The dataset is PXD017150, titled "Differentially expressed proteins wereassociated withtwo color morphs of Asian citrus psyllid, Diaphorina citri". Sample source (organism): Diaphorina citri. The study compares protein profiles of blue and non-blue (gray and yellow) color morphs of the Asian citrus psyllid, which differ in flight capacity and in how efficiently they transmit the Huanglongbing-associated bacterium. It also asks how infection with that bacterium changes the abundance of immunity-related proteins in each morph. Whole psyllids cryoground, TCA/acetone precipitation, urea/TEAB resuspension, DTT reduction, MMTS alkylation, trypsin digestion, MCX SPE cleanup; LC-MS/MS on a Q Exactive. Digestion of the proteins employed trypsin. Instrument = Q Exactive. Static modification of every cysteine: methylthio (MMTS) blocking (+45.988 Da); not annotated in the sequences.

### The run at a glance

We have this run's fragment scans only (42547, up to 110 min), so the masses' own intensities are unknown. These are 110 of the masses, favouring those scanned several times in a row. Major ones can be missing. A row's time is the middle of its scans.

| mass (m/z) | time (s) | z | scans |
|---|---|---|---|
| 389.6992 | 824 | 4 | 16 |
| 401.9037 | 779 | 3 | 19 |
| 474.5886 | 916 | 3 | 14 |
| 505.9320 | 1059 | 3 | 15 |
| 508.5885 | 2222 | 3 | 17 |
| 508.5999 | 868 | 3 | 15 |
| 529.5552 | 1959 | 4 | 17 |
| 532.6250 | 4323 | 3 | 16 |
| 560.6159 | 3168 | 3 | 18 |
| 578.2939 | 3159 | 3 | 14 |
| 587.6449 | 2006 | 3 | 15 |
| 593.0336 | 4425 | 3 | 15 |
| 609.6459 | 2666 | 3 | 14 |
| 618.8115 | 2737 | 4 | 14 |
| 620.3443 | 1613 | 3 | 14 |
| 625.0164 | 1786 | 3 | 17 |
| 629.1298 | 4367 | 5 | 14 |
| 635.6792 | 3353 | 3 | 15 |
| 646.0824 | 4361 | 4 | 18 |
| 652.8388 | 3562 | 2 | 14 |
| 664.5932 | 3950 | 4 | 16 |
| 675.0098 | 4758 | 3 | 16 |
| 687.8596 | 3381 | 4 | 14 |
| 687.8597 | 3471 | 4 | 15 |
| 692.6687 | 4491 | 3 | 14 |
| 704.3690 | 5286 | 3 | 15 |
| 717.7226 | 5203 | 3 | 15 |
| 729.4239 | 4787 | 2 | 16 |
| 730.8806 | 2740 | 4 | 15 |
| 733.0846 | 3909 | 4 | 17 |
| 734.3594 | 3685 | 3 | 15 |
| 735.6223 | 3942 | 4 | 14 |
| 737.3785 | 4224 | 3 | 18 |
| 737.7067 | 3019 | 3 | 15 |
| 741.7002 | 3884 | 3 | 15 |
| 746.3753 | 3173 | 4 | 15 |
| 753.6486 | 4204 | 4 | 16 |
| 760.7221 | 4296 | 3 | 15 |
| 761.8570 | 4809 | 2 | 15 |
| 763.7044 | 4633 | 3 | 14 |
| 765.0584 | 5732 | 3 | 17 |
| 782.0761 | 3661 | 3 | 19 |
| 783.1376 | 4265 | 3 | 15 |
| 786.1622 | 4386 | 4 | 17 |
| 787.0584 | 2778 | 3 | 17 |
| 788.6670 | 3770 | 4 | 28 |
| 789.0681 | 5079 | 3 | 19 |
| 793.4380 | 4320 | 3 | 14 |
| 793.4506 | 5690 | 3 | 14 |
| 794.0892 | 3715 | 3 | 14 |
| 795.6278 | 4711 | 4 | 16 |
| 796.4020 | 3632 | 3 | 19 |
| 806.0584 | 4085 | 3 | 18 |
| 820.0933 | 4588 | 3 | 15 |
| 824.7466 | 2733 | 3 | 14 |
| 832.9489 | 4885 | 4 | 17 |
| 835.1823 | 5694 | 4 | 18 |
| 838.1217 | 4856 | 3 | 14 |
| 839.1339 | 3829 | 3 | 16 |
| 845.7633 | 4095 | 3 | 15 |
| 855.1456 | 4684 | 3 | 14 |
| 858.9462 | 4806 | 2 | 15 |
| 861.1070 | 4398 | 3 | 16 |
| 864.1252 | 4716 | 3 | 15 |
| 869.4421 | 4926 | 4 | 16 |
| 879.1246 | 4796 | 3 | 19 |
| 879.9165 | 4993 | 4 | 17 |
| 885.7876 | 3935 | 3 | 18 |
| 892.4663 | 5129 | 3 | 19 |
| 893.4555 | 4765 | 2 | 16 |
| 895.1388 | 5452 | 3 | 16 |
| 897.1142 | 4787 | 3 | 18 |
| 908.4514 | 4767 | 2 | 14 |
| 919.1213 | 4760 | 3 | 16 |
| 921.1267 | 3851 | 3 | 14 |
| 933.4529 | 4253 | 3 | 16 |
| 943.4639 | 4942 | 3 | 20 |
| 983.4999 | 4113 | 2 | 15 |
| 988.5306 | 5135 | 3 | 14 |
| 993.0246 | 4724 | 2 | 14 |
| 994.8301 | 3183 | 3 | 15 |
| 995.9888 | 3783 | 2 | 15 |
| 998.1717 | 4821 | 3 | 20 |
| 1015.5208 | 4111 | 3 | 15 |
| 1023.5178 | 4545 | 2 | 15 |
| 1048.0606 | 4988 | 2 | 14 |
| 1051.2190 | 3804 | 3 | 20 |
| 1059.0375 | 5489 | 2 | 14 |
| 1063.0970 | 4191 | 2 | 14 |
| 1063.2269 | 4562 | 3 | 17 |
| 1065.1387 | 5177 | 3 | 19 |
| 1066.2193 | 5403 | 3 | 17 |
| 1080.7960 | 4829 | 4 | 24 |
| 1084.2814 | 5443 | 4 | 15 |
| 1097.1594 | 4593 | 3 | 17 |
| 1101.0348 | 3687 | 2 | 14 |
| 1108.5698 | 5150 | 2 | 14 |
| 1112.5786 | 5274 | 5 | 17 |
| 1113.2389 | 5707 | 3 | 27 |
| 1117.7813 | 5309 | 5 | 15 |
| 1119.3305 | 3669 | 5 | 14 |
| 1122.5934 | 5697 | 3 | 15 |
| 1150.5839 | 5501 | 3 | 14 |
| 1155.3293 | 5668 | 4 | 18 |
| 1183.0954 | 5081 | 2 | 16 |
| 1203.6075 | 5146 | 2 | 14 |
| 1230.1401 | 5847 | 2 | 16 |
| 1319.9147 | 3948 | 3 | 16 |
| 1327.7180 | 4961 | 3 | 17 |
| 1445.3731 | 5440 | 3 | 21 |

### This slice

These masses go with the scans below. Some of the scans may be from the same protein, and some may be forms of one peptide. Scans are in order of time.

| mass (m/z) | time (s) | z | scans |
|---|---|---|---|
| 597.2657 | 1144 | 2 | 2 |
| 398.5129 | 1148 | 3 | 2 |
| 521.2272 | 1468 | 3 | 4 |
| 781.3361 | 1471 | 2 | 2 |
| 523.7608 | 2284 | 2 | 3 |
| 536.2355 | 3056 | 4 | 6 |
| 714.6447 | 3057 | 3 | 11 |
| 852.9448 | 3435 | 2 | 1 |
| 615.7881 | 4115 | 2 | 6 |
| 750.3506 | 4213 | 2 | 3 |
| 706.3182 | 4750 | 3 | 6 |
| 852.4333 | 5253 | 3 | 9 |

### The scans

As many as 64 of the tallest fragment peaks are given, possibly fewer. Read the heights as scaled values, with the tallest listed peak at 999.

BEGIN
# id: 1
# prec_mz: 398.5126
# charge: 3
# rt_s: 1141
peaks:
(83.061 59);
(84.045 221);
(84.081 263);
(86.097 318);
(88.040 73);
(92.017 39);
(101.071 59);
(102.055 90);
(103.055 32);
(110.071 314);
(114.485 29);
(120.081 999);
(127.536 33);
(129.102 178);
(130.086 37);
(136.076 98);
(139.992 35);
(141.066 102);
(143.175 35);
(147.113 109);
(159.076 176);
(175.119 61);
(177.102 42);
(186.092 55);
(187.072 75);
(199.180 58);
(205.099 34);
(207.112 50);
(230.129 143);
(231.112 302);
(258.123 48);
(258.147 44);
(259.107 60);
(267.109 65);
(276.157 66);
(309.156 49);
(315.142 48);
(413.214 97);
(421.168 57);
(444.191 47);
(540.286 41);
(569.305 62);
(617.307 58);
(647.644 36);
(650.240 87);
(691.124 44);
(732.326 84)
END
Fragment matches: 84.05: immonium E-H2O, 84.08: immonium K-NH3, 88.04: immonium D, 101.07: a1, 102.06: immonium E, 110.07: immonium H, 120.08: immonium F, 129.10: y1-H2O, 130.09: y1-NH3, 147.11: y1, 159.08: int(GE-CO), 177.10: int(FG-CO), 187.07: int(GE), 205.10: int(FG), 207.11: y3(2+), 258.12: b2-H2O, 258.15: y2-H2O, 259.11: b2-NH3, 267.11: int(HE), 276.16: y2, 309.16: y5(2+), 315.14: b3-H2O, 413.21: y3, 444.19: b4-H2O, 617.31: y5, 732.33: y6
Matches:
  QFGEDGFHEK, near certain, 99%
Source protein: Leupaxin isoform X1 (LOC103507300, A0A3Q0IUG5)

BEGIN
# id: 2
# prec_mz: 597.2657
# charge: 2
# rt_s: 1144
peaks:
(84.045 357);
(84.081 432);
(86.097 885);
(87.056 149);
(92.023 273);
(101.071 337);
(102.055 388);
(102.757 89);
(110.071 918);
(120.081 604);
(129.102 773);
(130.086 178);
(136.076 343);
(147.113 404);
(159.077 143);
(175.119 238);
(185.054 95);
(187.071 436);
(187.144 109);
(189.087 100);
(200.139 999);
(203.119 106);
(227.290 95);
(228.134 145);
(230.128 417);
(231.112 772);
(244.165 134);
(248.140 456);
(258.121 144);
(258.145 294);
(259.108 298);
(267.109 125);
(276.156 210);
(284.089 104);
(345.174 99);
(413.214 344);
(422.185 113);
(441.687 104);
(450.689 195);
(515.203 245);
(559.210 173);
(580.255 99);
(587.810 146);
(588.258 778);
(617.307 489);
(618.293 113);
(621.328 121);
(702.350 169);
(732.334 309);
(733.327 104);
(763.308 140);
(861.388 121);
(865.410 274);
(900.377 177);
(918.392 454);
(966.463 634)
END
Same neutral mass as scan 1, at another charge and at about the same time. The peaks in common include that scan's y1, y2, y3, y5 and y6.
Fragment matches: 84.05: immonium E-H2O, 84.08: immonium K-NH3, 101.07: a1, 102.06: immonium E, 110.07: immonium H, 120.08: immonium F, 129.10: y1-H2O, 130.09: y1-NH3, 147.11: y1, 159.08: int(GE-CO), 187.07: int(GE), 248.14: a2, 258.12: b2-H2O, 258.15: y2-H2O, 259.11: b2-NH3, 267.11: int(HE), 276.16: y2, 413.21: y3, 422.19: y7-H2O(2+), 450.69: b8-H2O(2+), 515.20: b9-H2O(2+), 559.21: b5-H2O, 588.26: parent-H2O(2+), 617.31: y5, 732.33: y6, 763.31: b7-H2O, 861.39: y7, 900.38: b8-H2O, 918.39: b8
Matches:
  QFGEDGFHEK, near certain, 99%
Source protein: Leupaxin isoform X1 (LOC103507300, A0A3Q0IUG5)

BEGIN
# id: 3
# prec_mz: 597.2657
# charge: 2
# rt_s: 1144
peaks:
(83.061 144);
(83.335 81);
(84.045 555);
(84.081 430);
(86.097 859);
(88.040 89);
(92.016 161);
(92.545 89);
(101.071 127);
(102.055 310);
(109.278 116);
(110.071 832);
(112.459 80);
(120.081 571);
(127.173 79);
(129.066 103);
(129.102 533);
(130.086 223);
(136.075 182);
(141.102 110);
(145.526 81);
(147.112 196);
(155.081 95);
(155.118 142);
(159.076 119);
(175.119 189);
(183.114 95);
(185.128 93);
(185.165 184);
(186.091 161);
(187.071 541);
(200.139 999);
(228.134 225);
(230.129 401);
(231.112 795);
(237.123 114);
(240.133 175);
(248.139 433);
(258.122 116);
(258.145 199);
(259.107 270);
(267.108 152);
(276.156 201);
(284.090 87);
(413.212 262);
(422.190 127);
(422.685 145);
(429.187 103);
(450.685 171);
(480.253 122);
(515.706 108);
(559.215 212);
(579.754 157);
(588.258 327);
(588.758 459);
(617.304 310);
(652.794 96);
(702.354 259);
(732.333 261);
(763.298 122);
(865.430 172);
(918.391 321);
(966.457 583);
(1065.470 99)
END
The same precursor as scan 2 and at about the same time. The peaks in common include that scan's b8, y1, y2, y3, y5 and y6.
Fragment matches: 84.05: immonium E-H2O, 84.08: immonium K-NH3, 88.04: immonium D, 101.07: a1, 102.06: immonium E, 110.07: immonium H, 120.08: immonium F, 129.10: y1-H2O, 130.09: y1-NH3, 147.11: y1, 248.14: a2, 258.12: b2-H2O, 258.15: y2-H2O, 259.11: b2-NH3, 276.16: y2, 413.21: y3, 422.19: y7-H2O(2+), 422.69: y7-NH3(2+), 450.69: b8-H2O(2+), 515.71: b9-NH3(2+), 559.22: b5-H2O, 588.26: parent-H2O(2+), 588.76: parent-NH3(2+), 617.30: y5, 732.33: y6, 763.30: b7-H2O, 918.39: b8, 1065.47: y9
Matches:
  QFGEDGFHEK, near certain, 99%
Source protein: Leupaxin isoform X1 (LOC103507300, A0A3Q0IUG5)

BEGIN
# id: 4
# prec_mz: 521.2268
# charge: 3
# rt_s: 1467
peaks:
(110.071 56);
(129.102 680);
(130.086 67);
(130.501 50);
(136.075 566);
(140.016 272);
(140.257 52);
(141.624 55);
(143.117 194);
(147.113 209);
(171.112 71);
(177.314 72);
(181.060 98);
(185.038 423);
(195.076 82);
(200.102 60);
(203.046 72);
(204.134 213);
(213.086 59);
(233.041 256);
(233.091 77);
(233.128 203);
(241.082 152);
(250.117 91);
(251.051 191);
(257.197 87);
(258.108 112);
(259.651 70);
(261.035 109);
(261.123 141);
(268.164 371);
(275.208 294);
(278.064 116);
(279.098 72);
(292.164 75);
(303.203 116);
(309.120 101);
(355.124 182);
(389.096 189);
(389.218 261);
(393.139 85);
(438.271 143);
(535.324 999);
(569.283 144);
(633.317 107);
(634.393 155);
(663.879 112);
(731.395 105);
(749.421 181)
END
Fragment matches: 129.10: y1-H2O, 130.09: y1-NH3, 136.08: immonium Y, 147.11: y1, 233.13: int(PY-CO), 251.05: a2, 257.20: y2-H2O, 258.11: int(QE), 259.65: y4-NH3(2+), 261.04: b2-H2O, 261.12: int(PY), 268.16: y4(2+), 275.21: y2, 278.06: int(CQ), 279.10: int(YD), 292.16: int(YK), 389.10: b3-H2O, 389.22: int(PYK), 393.14: int(NYD), 438.27: y3, 535.32: y4, 569.28: y9-H2O(2+), 633.32: y10-H2O(2+), 634.39: y5, 749.42: y6
Matches:
  ECQENYDVPYKK, near certain, 99%
Source protein: Cathepsin B (LOC103512056, A0A1S4EF85)

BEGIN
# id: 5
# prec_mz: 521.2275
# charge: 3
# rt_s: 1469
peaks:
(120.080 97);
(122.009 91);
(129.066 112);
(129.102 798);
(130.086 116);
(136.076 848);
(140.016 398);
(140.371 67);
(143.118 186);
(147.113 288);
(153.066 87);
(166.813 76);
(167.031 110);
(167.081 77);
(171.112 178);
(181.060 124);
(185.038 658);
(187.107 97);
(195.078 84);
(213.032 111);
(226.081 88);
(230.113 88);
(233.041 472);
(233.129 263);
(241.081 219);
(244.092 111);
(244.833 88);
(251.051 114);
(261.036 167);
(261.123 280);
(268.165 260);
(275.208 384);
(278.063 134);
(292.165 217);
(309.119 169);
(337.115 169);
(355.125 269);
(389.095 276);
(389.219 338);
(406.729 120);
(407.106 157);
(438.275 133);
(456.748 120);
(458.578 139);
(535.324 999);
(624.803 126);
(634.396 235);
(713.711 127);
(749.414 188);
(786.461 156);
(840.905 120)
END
Same precursor as scan 4 and at about the same time. The peaks in common include scan 4's y1, y2, y3, y4, y4(2+), y5 and y6.
Fragment matches: 129.10: y1-H2O, 130.09: y1-NH3, 136.08: immonium Y, 147.11: y1, 251.05: a2, 261.04: b2-H2O, 268.17: y4(2+), 275.21: y2, 389.10: b3-H2O, 389.22: int(PYK), 407.11: b3, 438.28: y3, 456.75: y7(2+), 535.32: y4, 634.40: y5, 749.41: y6
Matches:
  ECQENYDVPYKK, near certain, 99%
Source protein: Cathepsin B (LOC103512056, A0A1S4EF85)

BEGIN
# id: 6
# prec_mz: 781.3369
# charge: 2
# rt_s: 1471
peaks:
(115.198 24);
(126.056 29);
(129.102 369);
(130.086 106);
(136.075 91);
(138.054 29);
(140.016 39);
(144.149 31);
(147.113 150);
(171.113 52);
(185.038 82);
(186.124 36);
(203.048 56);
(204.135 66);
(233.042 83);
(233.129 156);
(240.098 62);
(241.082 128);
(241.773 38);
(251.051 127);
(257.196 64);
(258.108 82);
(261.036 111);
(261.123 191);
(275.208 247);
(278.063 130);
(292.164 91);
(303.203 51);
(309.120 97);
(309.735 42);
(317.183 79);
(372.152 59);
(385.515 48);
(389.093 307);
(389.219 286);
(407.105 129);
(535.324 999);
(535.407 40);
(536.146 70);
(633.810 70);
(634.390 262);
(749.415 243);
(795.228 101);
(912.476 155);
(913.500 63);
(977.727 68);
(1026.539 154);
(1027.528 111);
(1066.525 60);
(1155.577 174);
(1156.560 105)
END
The same neutral mass as scan 4, in a different charge state and at about the same time. Recurring here: that scan's y1, y2, y4, y5 and y6.
Fragment matches: 129.10: y1-H2O, 130.09: y1-NH3, 136.08: immonium Y, 147.11: y1, 233.13: int(PY-CO), 240.10: int(QE-H2O), 251.05: a2, 257.20: y2-H2O, 258.11: int(QE), 261.04: b2-H2O, 261.12: int(PY), 275.21: y2, 278.06: int(CQ), 292.16: int(YK), 372.15: int(QEN), 389.09: b3-H2O, 389.22: int(PYK), 407.11: b3, 535.32: y4, 536.15: b4, 633.81: y10-NH3(2+), 634.39: y5, 749.42: y6, 795.23: b6-H2O, 912.48: y7, 1026.54: y8, 1155.58: y9
Matches:
  ECQENYDVPYKK, near certain, 98%
Source protein: Cathepsin B (LOC103512056, A0A1S4EF85)

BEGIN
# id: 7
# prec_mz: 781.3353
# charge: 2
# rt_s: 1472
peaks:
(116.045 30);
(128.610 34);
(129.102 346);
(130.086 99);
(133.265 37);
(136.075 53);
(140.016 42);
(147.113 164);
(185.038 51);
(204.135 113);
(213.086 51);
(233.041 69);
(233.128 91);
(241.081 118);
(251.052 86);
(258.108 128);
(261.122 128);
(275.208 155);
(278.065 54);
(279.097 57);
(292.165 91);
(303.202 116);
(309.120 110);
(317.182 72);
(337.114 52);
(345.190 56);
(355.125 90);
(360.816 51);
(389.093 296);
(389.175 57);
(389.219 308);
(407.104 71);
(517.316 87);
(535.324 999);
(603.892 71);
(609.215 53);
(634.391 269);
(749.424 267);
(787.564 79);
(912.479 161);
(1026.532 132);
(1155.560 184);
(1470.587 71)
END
The same neutral mass as scan 4, in a different charge state and at about the same time. Recurring here: scan 4's y1, y2, y4, y5 and y6.
Fragment matches: 129.10: y1-H2O, 130.09: y1-NH3, 136.08: immonium Y, 147.11: y1, 233.13: int(PY-CO), 251.05: a2, 258.11: int(QE), 261.12: int(PY), 275.21: y2, 279.10: int(YD), 292.17: int(YK), 389.09: b3-H2O, 389.22: int(PYK), 407.10: b3, 517.32: y4-H2O, 535.32: y4, 634.39: y5, 749.42: y6, 912.48: y7, 1026.53: y8, 1155.56: y9
Matches:
  ECQENYDVPYKK, very likely, 95%
Source protein: Cathepsin B (LOC103512056, A0A1S4EF85)

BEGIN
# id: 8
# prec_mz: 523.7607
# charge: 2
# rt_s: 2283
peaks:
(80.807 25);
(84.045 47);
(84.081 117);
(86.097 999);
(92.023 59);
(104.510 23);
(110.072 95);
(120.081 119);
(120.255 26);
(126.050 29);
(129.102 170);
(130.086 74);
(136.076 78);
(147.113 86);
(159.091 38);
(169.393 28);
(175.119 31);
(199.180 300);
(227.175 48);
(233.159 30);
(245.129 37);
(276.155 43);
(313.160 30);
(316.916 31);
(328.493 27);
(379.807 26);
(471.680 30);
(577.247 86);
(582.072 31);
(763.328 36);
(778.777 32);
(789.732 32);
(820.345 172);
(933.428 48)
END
Fragment matches: 84.05: immonium E-H2O, 84.08: immonium K-NH3, 86.10: immonium L/I, 129.10: y1-H2O, 130.09: y1-NH3, 147.11: y1, 159.09: immonium W, 199.18: a2, 227.18: b2, 276.16: y2, 577.25: y5, 763.33: y6, 820.35: y7, 933.43: y8
Matches:
  ILGWGEDEK, near certain, 99%
Source protein: Cathepsin B (LOC103512056, A0A1S4EF85)

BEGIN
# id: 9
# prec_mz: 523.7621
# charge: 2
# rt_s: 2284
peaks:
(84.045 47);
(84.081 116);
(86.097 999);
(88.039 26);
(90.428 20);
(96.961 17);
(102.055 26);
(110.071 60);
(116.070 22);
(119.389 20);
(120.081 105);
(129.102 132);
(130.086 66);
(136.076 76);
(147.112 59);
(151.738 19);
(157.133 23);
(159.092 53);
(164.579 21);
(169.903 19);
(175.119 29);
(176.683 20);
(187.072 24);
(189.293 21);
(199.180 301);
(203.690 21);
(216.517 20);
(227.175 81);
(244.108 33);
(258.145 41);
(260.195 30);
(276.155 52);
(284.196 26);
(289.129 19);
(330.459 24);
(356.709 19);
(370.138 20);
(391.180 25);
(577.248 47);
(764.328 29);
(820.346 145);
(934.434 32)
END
The same precursor as scan 8 and at about the same time. Shared peaks include scan 8's b2, y1, y2, y5 and y7.
Fragment matches: 84.05: immonium E-H2O, 84.08: immonium K-NH3, 86.10: immonium L/I, 88.04: immonium D, 102.06: immonium E, 129.10: y1-H2O, 130.09: y1-NH3, 147.11: y1, 159.09: immonium W, 187.07: int(GE), 199.18: a2, 227.18: b2, 244.11: int(GW), 258.15: y2-H2O, 276.16: y2, 284.20: b3, 289.13: y5(2+), 391.18: y3, 577.25: y5, 820.35: y7
Matches:
  ILGWGEDEK, near certain, 99%
Source protein: Cathepsin B (LOC103512056, A0A1S4EF85)

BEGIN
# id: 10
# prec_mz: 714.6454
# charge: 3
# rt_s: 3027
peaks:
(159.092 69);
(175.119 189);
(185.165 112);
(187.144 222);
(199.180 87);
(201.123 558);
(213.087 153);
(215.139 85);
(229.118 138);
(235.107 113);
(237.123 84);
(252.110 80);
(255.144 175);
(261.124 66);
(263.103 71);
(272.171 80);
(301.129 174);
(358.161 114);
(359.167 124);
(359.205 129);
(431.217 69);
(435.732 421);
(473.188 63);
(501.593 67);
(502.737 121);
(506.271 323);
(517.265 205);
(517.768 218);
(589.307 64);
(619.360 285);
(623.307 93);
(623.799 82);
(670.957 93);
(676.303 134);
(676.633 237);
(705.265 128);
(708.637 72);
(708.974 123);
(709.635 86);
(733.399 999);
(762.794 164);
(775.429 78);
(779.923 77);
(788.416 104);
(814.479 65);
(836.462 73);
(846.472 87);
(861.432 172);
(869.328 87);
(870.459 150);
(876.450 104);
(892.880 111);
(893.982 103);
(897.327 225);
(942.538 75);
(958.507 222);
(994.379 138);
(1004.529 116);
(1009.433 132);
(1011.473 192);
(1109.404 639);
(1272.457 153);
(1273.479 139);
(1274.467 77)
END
Fragment matches: 175.12: y1, 213.09: int(PD), 235.11: int(FS), 252.11: int(HN), 255.14: y2-NH3, 261.12: int(PY), 272.17: y2, 301.13: int(YH), 359.17: b3, 359.21: y3, 435.73: y7(2+), 506.27: y4, 517.27: y8(2+), 517.77: y8(2+) isotope, 619.36: y5, 623.31: y10(2+), 676.30: y16(3+), 676.63: y16(3+) isotope, 705.27: b11(2+), 708.64: parent-H2O(3+), 708.97: parent-NH3(3+), 733.40: y6, 869.33: a7, 870.46: y7, 897.33: b7, 994.38: b8, 1109.40: b9, 1272.46: b10
Matches:
  DSRPYCEPDYHNLFSPR, near certain, 99%
Source protein: Leupaxin isoform X1 (LOC103507300, A0A3Q0IUG5)

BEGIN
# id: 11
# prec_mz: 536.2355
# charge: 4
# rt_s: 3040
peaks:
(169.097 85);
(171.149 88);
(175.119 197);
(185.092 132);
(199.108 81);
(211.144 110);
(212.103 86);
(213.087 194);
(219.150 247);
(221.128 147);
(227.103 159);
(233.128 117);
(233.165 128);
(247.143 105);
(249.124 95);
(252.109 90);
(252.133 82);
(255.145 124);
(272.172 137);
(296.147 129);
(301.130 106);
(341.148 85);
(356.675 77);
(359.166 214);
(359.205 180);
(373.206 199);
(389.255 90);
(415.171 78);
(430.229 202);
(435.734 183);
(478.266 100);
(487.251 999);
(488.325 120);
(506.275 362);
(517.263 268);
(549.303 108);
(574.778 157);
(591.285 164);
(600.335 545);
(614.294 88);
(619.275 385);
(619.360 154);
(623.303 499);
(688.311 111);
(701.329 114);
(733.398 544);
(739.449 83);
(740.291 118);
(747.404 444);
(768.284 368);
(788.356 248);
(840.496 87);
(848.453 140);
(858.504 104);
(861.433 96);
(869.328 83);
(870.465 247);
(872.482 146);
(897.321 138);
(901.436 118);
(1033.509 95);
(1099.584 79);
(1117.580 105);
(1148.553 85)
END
The same neutral mass as scan 10, at another charge and at about the same time. Recurring here: that scan's y3, y4, y5, y6, y7, y7(2+), y8(2+) and y10(2+).
Fragment matches: 175.12: y1, 255.15: y2-NH3, 272.17: y2, 359.17: b3, 359.21: y3, 415.17: int(YHN), 435.73: y7(2+), 506.28: y4, 517.26: y8(2+), 574.78: y9(2+), 591.29: a5, 614.29: y10-H2O(2+), 619.28: b5, 619.36: y5, 623.30: y10(2+), 733.40: y6, 740.29: a6, 768.28: b6, 869.33: a7, 870.47: y7, 897.32: b7, 1033.51: y8, 1148.55: y9
Matches:
  DSRPYCEPDYHNLFSPR, near certain, 99%
Source protein: Leupaxin isoform X1 (LOC103507300, A0A3Q0IUG5)

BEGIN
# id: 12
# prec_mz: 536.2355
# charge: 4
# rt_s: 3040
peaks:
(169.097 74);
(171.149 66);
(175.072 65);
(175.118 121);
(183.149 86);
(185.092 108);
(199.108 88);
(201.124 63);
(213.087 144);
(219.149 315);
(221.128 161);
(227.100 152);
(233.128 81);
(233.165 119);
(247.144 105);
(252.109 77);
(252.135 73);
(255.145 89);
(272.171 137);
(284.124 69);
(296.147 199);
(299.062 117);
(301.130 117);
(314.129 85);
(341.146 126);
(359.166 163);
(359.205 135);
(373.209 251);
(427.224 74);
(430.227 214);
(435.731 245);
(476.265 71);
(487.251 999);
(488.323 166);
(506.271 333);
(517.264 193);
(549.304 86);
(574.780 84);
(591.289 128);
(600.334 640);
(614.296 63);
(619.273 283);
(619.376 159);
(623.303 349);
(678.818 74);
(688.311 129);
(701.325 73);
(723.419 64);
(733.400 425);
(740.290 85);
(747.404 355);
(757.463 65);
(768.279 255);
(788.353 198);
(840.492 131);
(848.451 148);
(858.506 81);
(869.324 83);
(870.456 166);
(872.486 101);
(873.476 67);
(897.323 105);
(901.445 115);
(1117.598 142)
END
Same precursor as scan 11 and at about the same time. Shared peaks include that scan's y3, y4, y6, y7, y7(2+), y8(2+), y9(2+) and y10(2+).
Fragment matches: 175.07: a2, 175.12: y1, 255.15: y2-NH3, 272.17: y2, 359.17: b3, 359.21: y3, 427.22: y7-NH3(2+), 435.73: y7(2+), 506.27: y4, 517.26: y8(2+), 574.78: y9(2+), 614.30: y10-H2O(2+), 623.30: y10(2+), 678.82: y11-H2O(2+), 733.40: y6, 768.28: b6, 869.32: a7, 870.46: y7, 897.32: b7
Matches:
  DSRPYCEPDYHNLFSPR, near certain, 99%
Source protein: Leupaxin isoform X1 (LOC103507300, A0A3Q0IUG5)

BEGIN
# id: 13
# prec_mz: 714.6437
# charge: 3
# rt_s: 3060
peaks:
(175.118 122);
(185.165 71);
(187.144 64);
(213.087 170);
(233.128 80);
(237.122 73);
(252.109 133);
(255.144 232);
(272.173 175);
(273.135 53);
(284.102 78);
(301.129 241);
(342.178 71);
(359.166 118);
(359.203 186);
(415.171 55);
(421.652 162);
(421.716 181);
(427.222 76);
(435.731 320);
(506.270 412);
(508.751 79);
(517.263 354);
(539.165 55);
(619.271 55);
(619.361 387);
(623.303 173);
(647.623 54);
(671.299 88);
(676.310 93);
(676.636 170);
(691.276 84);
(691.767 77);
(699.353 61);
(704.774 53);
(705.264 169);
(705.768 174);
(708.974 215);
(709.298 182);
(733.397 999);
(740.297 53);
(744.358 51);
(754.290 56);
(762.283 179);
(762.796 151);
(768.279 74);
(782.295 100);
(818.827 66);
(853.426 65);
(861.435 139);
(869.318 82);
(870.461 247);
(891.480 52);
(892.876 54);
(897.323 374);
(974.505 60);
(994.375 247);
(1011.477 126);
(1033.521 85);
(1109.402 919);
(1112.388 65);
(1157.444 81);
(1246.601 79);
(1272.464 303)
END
Same neutral mass as scan 11, at another charge and at about the same time. Recurring here: scan 11's y4, y5, y6, y7, y7(2+), y8, y8(2+) and y10(2+).
Fragment matches: 175.12: y1, 213.09: int(PD), 252.11: int(HN), 255.14: y2-NH3, 272.17: y2, 273.14: int(YH-CO), 301.13: int(YH), 342.18: y3-NH3, 359.17: b3, 359.20: y3, 415.17: int(YHN), 427.22: y7-NH3(2+), 435.73: y7(2+), 506.27: y4, 508.75: y8-NH3(2+), 517.26: y8(2+), 539.17: int(PYCE), 619.36: y5, 623.30: y10(2+), 705.26: b11(2+), 705.77: b11(2+) isotope, 708.97: parent-NH3(3+), 733.40: y6, 762.28: b12(2+), 768.28: b6, 818.83: b13(2+), 853.43: y7-NH3, 870.46: y7, 897.32: b7, 994.38: b8, 1033.52: y8, 1109.40: b9, 1272.46: b10
Matches:
  DSRPYCEPDYHNLFSPR, near certain, 99%
Source protein: Leupaxin isoform X1 (LOC103507300, A0A3Q0IUG5)

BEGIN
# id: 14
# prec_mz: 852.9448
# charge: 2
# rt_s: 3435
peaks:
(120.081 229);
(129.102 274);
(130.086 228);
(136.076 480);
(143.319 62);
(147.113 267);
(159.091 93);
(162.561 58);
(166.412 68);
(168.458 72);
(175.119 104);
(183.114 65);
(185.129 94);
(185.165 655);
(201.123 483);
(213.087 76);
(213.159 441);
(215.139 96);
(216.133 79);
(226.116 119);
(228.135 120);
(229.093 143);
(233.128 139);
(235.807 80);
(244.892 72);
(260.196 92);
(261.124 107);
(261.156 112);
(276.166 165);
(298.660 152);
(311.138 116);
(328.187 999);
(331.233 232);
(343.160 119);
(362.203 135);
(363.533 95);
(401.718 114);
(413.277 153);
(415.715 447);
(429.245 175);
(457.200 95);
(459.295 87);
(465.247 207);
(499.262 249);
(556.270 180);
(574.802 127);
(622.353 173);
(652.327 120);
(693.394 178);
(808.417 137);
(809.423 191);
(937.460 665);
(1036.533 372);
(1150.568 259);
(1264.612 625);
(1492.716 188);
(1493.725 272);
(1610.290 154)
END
Fragment matches: 129.10: y1-H2O, 130.09: y1-NH3, 136.08: immonium Y, 147.11: y1, 185.13: int(AI), 185.17: a2, 213.16: b2, 228.14: int(IN), 229.09: int(NN), 260.20: y2, 328.19: b3, 331.23: y3, 343.16: int(DIN), 457.20: int(DINN), 459.30: y4, 622.35: y5, 652.33: b6-NH3, 693.39: y6, 808.42: y7, 937.46: y8, 1036.53: y9, 1150.57: y10, 1264.61: y11, 1492.72: y13, 1493.73: y13 isotope
Matches:
  LVDINNVEDAYQAIK, near certain, 99%
Source protein: LOW QUALITY PROTEIN: methylthioribose-1-phosphate isomerase (LOC103507259, A0A3Q0ITI8)

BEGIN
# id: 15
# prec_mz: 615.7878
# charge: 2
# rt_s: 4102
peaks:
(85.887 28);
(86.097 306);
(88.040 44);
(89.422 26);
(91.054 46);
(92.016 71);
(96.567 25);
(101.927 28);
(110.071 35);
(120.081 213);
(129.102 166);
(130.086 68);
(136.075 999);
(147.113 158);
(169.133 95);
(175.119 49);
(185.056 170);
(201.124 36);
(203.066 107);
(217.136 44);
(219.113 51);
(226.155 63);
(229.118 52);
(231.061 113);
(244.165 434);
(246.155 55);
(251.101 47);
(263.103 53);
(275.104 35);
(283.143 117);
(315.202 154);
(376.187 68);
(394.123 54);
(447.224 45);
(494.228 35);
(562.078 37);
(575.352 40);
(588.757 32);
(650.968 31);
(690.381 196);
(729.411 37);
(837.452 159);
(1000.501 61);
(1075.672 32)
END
Fragment matches: 86.10: immonium L/I, 88.04: a1, 120.08: immonium F, 129.10: y1-H2O, 130.09: y1-NH3, 136.08: immonium Y, 147.11: y1, 201.12: int(DL-CO), 203.07: a2, 219.11: int(FA), 226.16: y2-H2O, 229.12: int(DL), 231.06: b2, 244.17: y2, 263.10: int(FD), 315.20: y3, 376.19: int(FDL), 394.12: b3, 447.22: int(DLFA), 575.35: y5, 690.38: y6, 837.45: y7, 1000.50: y8
Matches:
  DDYFDLFAPK, near certain, 99%
Source protein: Leupaxin isoform X1 (LOC103507300, A0A3Q0IUG5)

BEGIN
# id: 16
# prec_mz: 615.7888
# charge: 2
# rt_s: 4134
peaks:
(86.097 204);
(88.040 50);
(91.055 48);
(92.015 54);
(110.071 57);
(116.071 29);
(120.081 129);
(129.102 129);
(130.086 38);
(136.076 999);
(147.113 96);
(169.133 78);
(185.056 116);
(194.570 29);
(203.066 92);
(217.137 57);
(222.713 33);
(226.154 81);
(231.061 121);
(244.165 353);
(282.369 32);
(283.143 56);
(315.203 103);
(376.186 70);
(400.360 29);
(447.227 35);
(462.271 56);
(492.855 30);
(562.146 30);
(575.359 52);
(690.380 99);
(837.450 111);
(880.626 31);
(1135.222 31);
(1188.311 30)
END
Same precursor as scan 15. Recurring here: that scan's b2, y1, y2, y3, y5, y6 and y7.
Fragment matches: 86.10: immonium L/I, 88.04: a1, 120.08: immonium F, 129.10: y1-H2O, 130.09: y1-NH3, 136.08: immonium Y, 147.11: y1, 203.07: a2, 226.15: y2-H2O, 231.06: b2, 244.17: y2, 315.20: y3, 376.19: int(FDL), 447.23: int(DLFA), 462.27: y4, 575.36: y5, 690.38: y6, 837.45: y7
Matches:
  DDYFDLFAPK, near certain, 99%
Source protein: Leupaxin isoform X1 (LOC103507300, A0A3Q0IUG5)

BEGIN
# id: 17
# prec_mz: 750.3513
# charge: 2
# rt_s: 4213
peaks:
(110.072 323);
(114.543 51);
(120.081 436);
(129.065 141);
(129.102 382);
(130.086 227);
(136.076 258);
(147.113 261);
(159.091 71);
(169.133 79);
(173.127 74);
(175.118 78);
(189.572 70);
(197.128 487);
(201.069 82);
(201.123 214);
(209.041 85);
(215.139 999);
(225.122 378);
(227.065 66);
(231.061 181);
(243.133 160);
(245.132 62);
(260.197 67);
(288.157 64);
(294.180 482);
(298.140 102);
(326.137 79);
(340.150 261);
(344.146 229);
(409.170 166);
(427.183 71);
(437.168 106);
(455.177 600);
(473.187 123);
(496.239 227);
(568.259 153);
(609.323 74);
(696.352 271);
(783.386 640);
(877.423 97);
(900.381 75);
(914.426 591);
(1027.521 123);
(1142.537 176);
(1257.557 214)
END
Fragment matches: 120.08: immonium F, 129.10: y1-H2O, 130.09: y1-NH3, 147.11: y1, 173.13: int(SL-CO), 201.12: int(SL), 215.14: a2, 225.12: b2-H2O, 231.06: int(DD), 243.13: b2, 245.13: int(LM), 288.16: int(SSL), 294.18: y2, 340.15: b3-H2O, 344.15: int(LDD), 455.18: b4-H2O, 473.19: b4, 496.24: y4, 568.26: b5-H2O, 609.32: y5, 696.35: y6, 783.39: y7, 914.43: y8, 1142.54: y10, 1257.56: y11
Matches:
  ELDDLMSSLSDFK, near certain, 99%
Source protein: Leupaxin isoform X1 (LOC103507300, A0A3Q0IUG5)

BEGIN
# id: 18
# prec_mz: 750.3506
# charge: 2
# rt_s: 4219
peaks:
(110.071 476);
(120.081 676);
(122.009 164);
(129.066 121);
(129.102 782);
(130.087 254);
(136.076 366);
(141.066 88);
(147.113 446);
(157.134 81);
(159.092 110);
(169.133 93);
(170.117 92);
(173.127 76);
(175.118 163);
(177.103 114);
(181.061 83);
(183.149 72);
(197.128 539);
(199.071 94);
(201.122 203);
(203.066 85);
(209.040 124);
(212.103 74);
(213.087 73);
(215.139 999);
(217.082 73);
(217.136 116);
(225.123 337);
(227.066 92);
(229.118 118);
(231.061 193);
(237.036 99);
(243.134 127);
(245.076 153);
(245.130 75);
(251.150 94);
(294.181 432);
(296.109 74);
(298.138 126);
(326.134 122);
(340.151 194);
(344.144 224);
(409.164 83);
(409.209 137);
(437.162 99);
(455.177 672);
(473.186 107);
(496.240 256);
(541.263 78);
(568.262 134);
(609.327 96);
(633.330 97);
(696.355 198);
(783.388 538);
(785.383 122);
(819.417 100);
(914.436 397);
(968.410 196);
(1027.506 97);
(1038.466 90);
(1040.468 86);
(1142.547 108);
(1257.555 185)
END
The same precursor as scan 17 and at about the same time. The peaks in common include that scan's y2, y4, y5, y6, y7, y8, y10 and y11.
Fragment matches: 120.08: immonium F, 129.10: y1-H2O, 130.09: y1-NH3, 147.11: y1, 173.13: int(SL-CO), 201.12: int(SL), 203.07: int(SD), 215.14: a2, 217.14: int(LM-CO), 225.12: b2-H2O, 229.12: int(LD), 231.06: int(DD), 243.13: b2, 245.13: int(LM), 294.18: y2, 340.15: b3-H2O, 344.14: int(LDD), 409.21: y3, 455.18: b4-H2O, 473.19: b4, 496.24: y4, 568.26: b5-H2O, 609.33: y5, 696.36: y6, 783.39: y7, 914.44: y8, 1027.51: y9, 1142.55: y10, 1257.56: y11
Matches:
  ELDDLMSSLSDFK, near certain, 99%
Source protein: Leupaxin isoform X1 (LOC103507300, A0A3Q0IUG5)

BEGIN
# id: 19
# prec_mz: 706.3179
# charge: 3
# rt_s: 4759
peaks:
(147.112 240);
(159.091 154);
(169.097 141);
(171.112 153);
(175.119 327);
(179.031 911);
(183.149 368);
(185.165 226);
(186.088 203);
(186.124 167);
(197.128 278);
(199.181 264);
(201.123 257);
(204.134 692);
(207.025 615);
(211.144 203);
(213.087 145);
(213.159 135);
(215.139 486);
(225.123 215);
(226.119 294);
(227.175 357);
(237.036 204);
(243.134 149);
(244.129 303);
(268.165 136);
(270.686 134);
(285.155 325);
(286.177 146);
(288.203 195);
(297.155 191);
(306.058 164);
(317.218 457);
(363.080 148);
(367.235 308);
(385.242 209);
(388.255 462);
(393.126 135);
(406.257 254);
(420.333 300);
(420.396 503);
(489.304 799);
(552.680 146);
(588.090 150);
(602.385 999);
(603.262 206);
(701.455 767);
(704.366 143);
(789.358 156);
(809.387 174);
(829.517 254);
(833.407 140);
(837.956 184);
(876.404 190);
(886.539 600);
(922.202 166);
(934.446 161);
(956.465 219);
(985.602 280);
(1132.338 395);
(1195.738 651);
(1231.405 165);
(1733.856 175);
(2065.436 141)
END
Fragment matches: 147.11: y1, 171.11: int(LG), 179.03: a2, 183.15: int(PI-CO), 185.17: int(IV-CO), 186.09: int(GQ), 186.12: y2-H2O, 197.13: int(IT-H2O), 204.13: y2, 207.03: b2, 211.14: int(PI), 213.16: int(IV), 215.14: int(IT), 237.04: int(CS), 244.13: int(DK), 268.17: int(ITA-H2O), 285.16: int(VGQ), 286.18: int(ITA), 317.22: y3, 367.24: int(PIVG), 385.24: int(VITA), 388.26: y4, 393.13: int(CDK), 406.26: y8-H2O(2+), 489.30: y5, 602.39: y6, 701.46: y7, 829.52: y8, 837.96: y16(2+), 886.54: y9, 922.20: b8, 985.60: y10, 1132.34: b10, 1195.74: y12, 1231.41: b11
Matches:
  GCCSSCDKPIVGQVITALGK, near certain, 99%
Source protein: Leupaxin isoform X1 (LOC103507300, A0A3Q0IUG5)

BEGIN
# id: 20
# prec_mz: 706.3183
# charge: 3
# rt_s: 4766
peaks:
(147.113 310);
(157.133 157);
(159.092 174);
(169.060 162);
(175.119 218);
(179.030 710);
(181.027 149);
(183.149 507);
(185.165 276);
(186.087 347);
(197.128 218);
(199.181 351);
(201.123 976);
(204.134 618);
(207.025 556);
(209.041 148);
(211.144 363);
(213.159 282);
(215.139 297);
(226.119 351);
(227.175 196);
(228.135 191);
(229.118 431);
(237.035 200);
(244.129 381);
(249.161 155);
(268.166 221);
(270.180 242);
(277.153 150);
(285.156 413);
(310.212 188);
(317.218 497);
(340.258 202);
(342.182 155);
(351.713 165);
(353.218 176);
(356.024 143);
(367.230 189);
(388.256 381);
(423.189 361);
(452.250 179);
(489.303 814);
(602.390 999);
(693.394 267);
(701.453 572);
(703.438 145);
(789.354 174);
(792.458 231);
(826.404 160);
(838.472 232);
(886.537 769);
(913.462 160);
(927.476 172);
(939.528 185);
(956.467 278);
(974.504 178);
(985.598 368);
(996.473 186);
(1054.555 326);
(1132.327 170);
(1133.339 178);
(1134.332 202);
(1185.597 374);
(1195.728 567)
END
Same precursor as scan 19 and at about the same time. The peaks in common include scan 19's y3, y4, y5, y6, y7, y9, y10 and y12.
Fragment matches: 147.11: y1, 179.03: a2, 204.13: y2, 207.03: b2, 270.18: int(IVG), 285.16: int(VGQ), 310.21: int(PIV), 317.22: y3, 356.02: b3, 388.26: y4, 489.30: y5, 602.39: y6, 701.45: y7, 886.54: y9, 985.60: y10, 1132.33: b10, 1133.34: b10 isotope, 1195.73: y12
Matches:
  GCCSSCDKPIVGQVITALGK, near certain, 99%
Source protein: Leupaxin isoform X1 (LOC103507300, A0A3Q0IUG5)

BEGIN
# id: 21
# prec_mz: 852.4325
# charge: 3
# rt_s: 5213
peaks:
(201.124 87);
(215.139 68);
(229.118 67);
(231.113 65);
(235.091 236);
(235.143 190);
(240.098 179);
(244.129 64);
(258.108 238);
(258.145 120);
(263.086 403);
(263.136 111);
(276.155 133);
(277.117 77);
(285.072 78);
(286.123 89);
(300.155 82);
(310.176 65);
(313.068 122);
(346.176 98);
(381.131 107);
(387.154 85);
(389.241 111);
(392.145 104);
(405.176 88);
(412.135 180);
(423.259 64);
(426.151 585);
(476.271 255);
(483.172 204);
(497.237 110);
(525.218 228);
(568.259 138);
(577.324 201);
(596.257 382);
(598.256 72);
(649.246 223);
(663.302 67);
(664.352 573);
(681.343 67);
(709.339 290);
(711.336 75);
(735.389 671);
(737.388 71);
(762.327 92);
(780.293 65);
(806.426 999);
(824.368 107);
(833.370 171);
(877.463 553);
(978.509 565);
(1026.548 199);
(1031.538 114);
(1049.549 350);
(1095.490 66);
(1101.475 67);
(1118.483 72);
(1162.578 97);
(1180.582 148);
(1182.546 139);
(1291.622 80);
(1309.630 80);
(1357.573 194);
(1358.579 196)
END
Fragment matches: 215.14: a2, 310.18: y2, 423.26: y3, 1026.55: y8, 1182.55: b11
Matches:
  EIYEHGPVEGAFTVFDDLILYK, toss-up, 60%
Source protein: Cathepsin B (LOC103512056, A0A1S4EF85), if the peptide is right

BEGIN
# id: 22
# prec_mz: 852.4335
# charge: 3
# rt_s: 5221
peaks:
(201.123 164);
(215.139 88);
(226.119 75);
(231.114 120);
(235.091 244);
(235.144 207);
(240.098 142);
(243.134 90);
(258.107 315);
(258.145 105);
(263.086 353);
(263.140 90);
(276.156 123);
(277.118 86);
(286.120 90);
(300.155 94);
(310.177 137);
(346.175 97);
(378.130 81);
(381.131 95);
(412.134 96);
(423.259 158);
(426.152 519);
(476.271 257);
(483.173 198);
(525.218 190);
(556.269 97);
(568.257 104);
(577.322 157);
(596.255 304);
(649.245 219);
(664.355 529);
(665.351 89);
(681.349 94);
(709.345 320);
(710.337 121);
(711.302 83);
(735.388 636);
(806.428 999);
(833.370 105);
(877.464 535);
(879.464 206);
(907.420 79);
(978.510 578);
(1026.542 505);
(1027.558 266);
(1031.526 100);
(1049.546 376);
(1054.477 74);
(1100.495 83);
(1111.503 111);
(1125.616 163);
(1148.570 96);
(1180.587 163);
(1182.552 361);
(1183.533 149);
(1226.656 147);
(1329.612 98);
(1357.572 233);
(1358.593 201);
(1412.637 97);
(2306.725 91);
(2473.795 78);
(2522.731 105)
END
Fragment matches: 215.14: a2, 243.13: b2, 310.18: y2, 423.26: y3, 711.30: b6-H2O, 907.42: b8-H2O, 1026.54: y8, 1054.48: b9, 1111.50: b10, 1125.62: y9, 1148.57: y20-NH3(2+), 1182.55: b11, 1226.66: y10, 1329.61: b12, 1412.64: b13-H2O
Matches:
  EIYEHGPVEGAFTVFDDLILYK, very likely, 90%
Source protein: Cathepsin B (LOC103512056, A0A1S4EF85)

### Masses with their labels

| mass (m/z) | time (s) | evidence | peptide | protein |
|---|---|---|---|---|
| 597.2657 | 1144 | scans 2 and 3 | QFGEDGFHEK | Leupaxin isoform X1 (A0A3Q0IUG5) |
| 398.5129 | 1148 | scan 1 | QFGEDGFHEK | Leupaxin isoform X1 (A0A3Q0IUG5) |
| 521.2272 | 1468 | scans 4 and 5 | ECQENYDVPYKK | Cathepsin B (A0A1S4EF85) |
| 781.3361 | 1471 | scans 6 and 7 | ECQENYDVPYKK | Cathepsin B (A0A1S4EF85) |
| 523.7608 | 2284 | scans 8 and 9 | ILGWGEDEK | Cathepsin B (A0A1S4EF85) |
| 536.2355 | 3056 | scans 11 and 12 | DSRPYCEPDYHNLFSPR | Leupaxin isoform X1 (A0A3Q0IUG5) |
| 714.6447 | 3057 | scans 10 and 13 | DSRPYCEPDYHNLFSPR | Leupaxin isoform X1 (A0A3Q0IUG5) |
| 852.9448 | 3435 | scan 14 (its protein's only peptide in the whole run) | LVDINNVEDAYQAIK | LOW QUALITY PROTEIN: methylthioribose-1-phosphate isomerase (A0A3Q0ITI8) (rests on one peptide) |
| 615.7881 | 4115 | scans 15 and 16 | DDYFDLFAPK | Leupaxin isoform X1 (A0A3Q0IUG5) |
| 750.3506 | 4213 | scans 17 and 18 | ELDDLMSSLSDFK | Leupaxin isoform X1 (A0A3Q0IUG5) |
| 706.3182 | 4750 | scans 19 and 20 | GCCSSCDKPIVGQVITALGK | Leupaxin isoform X1 (A0A3Q0IUG5) |
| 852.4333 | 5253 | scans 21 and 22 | EIYEHGPVEGAFTVFDDLILYK | Cathepsin B (A0A1S4EF85) |

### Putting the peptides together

- Scans 1, 2, 3, 10, 11, 12, 13, 15, 16, 17, 18, 19 and 20: 5 peptides of Leupaxin isoform X1 (LOC103507300, A0A3Q0IUG5). These scans cover residues 266-278, 332-351, 376-392, 425-434 and 442-451 of its 567 residues.
- Scans 4, 5, 6, 7, 8, 9 and 22: 3 peptides of Cathepsin B (LOC103512056, A0A1S4EF85). These scans cover residues 55-66, 87-108 and 127-135 of its 180 residues. Scan 21 may belong here too.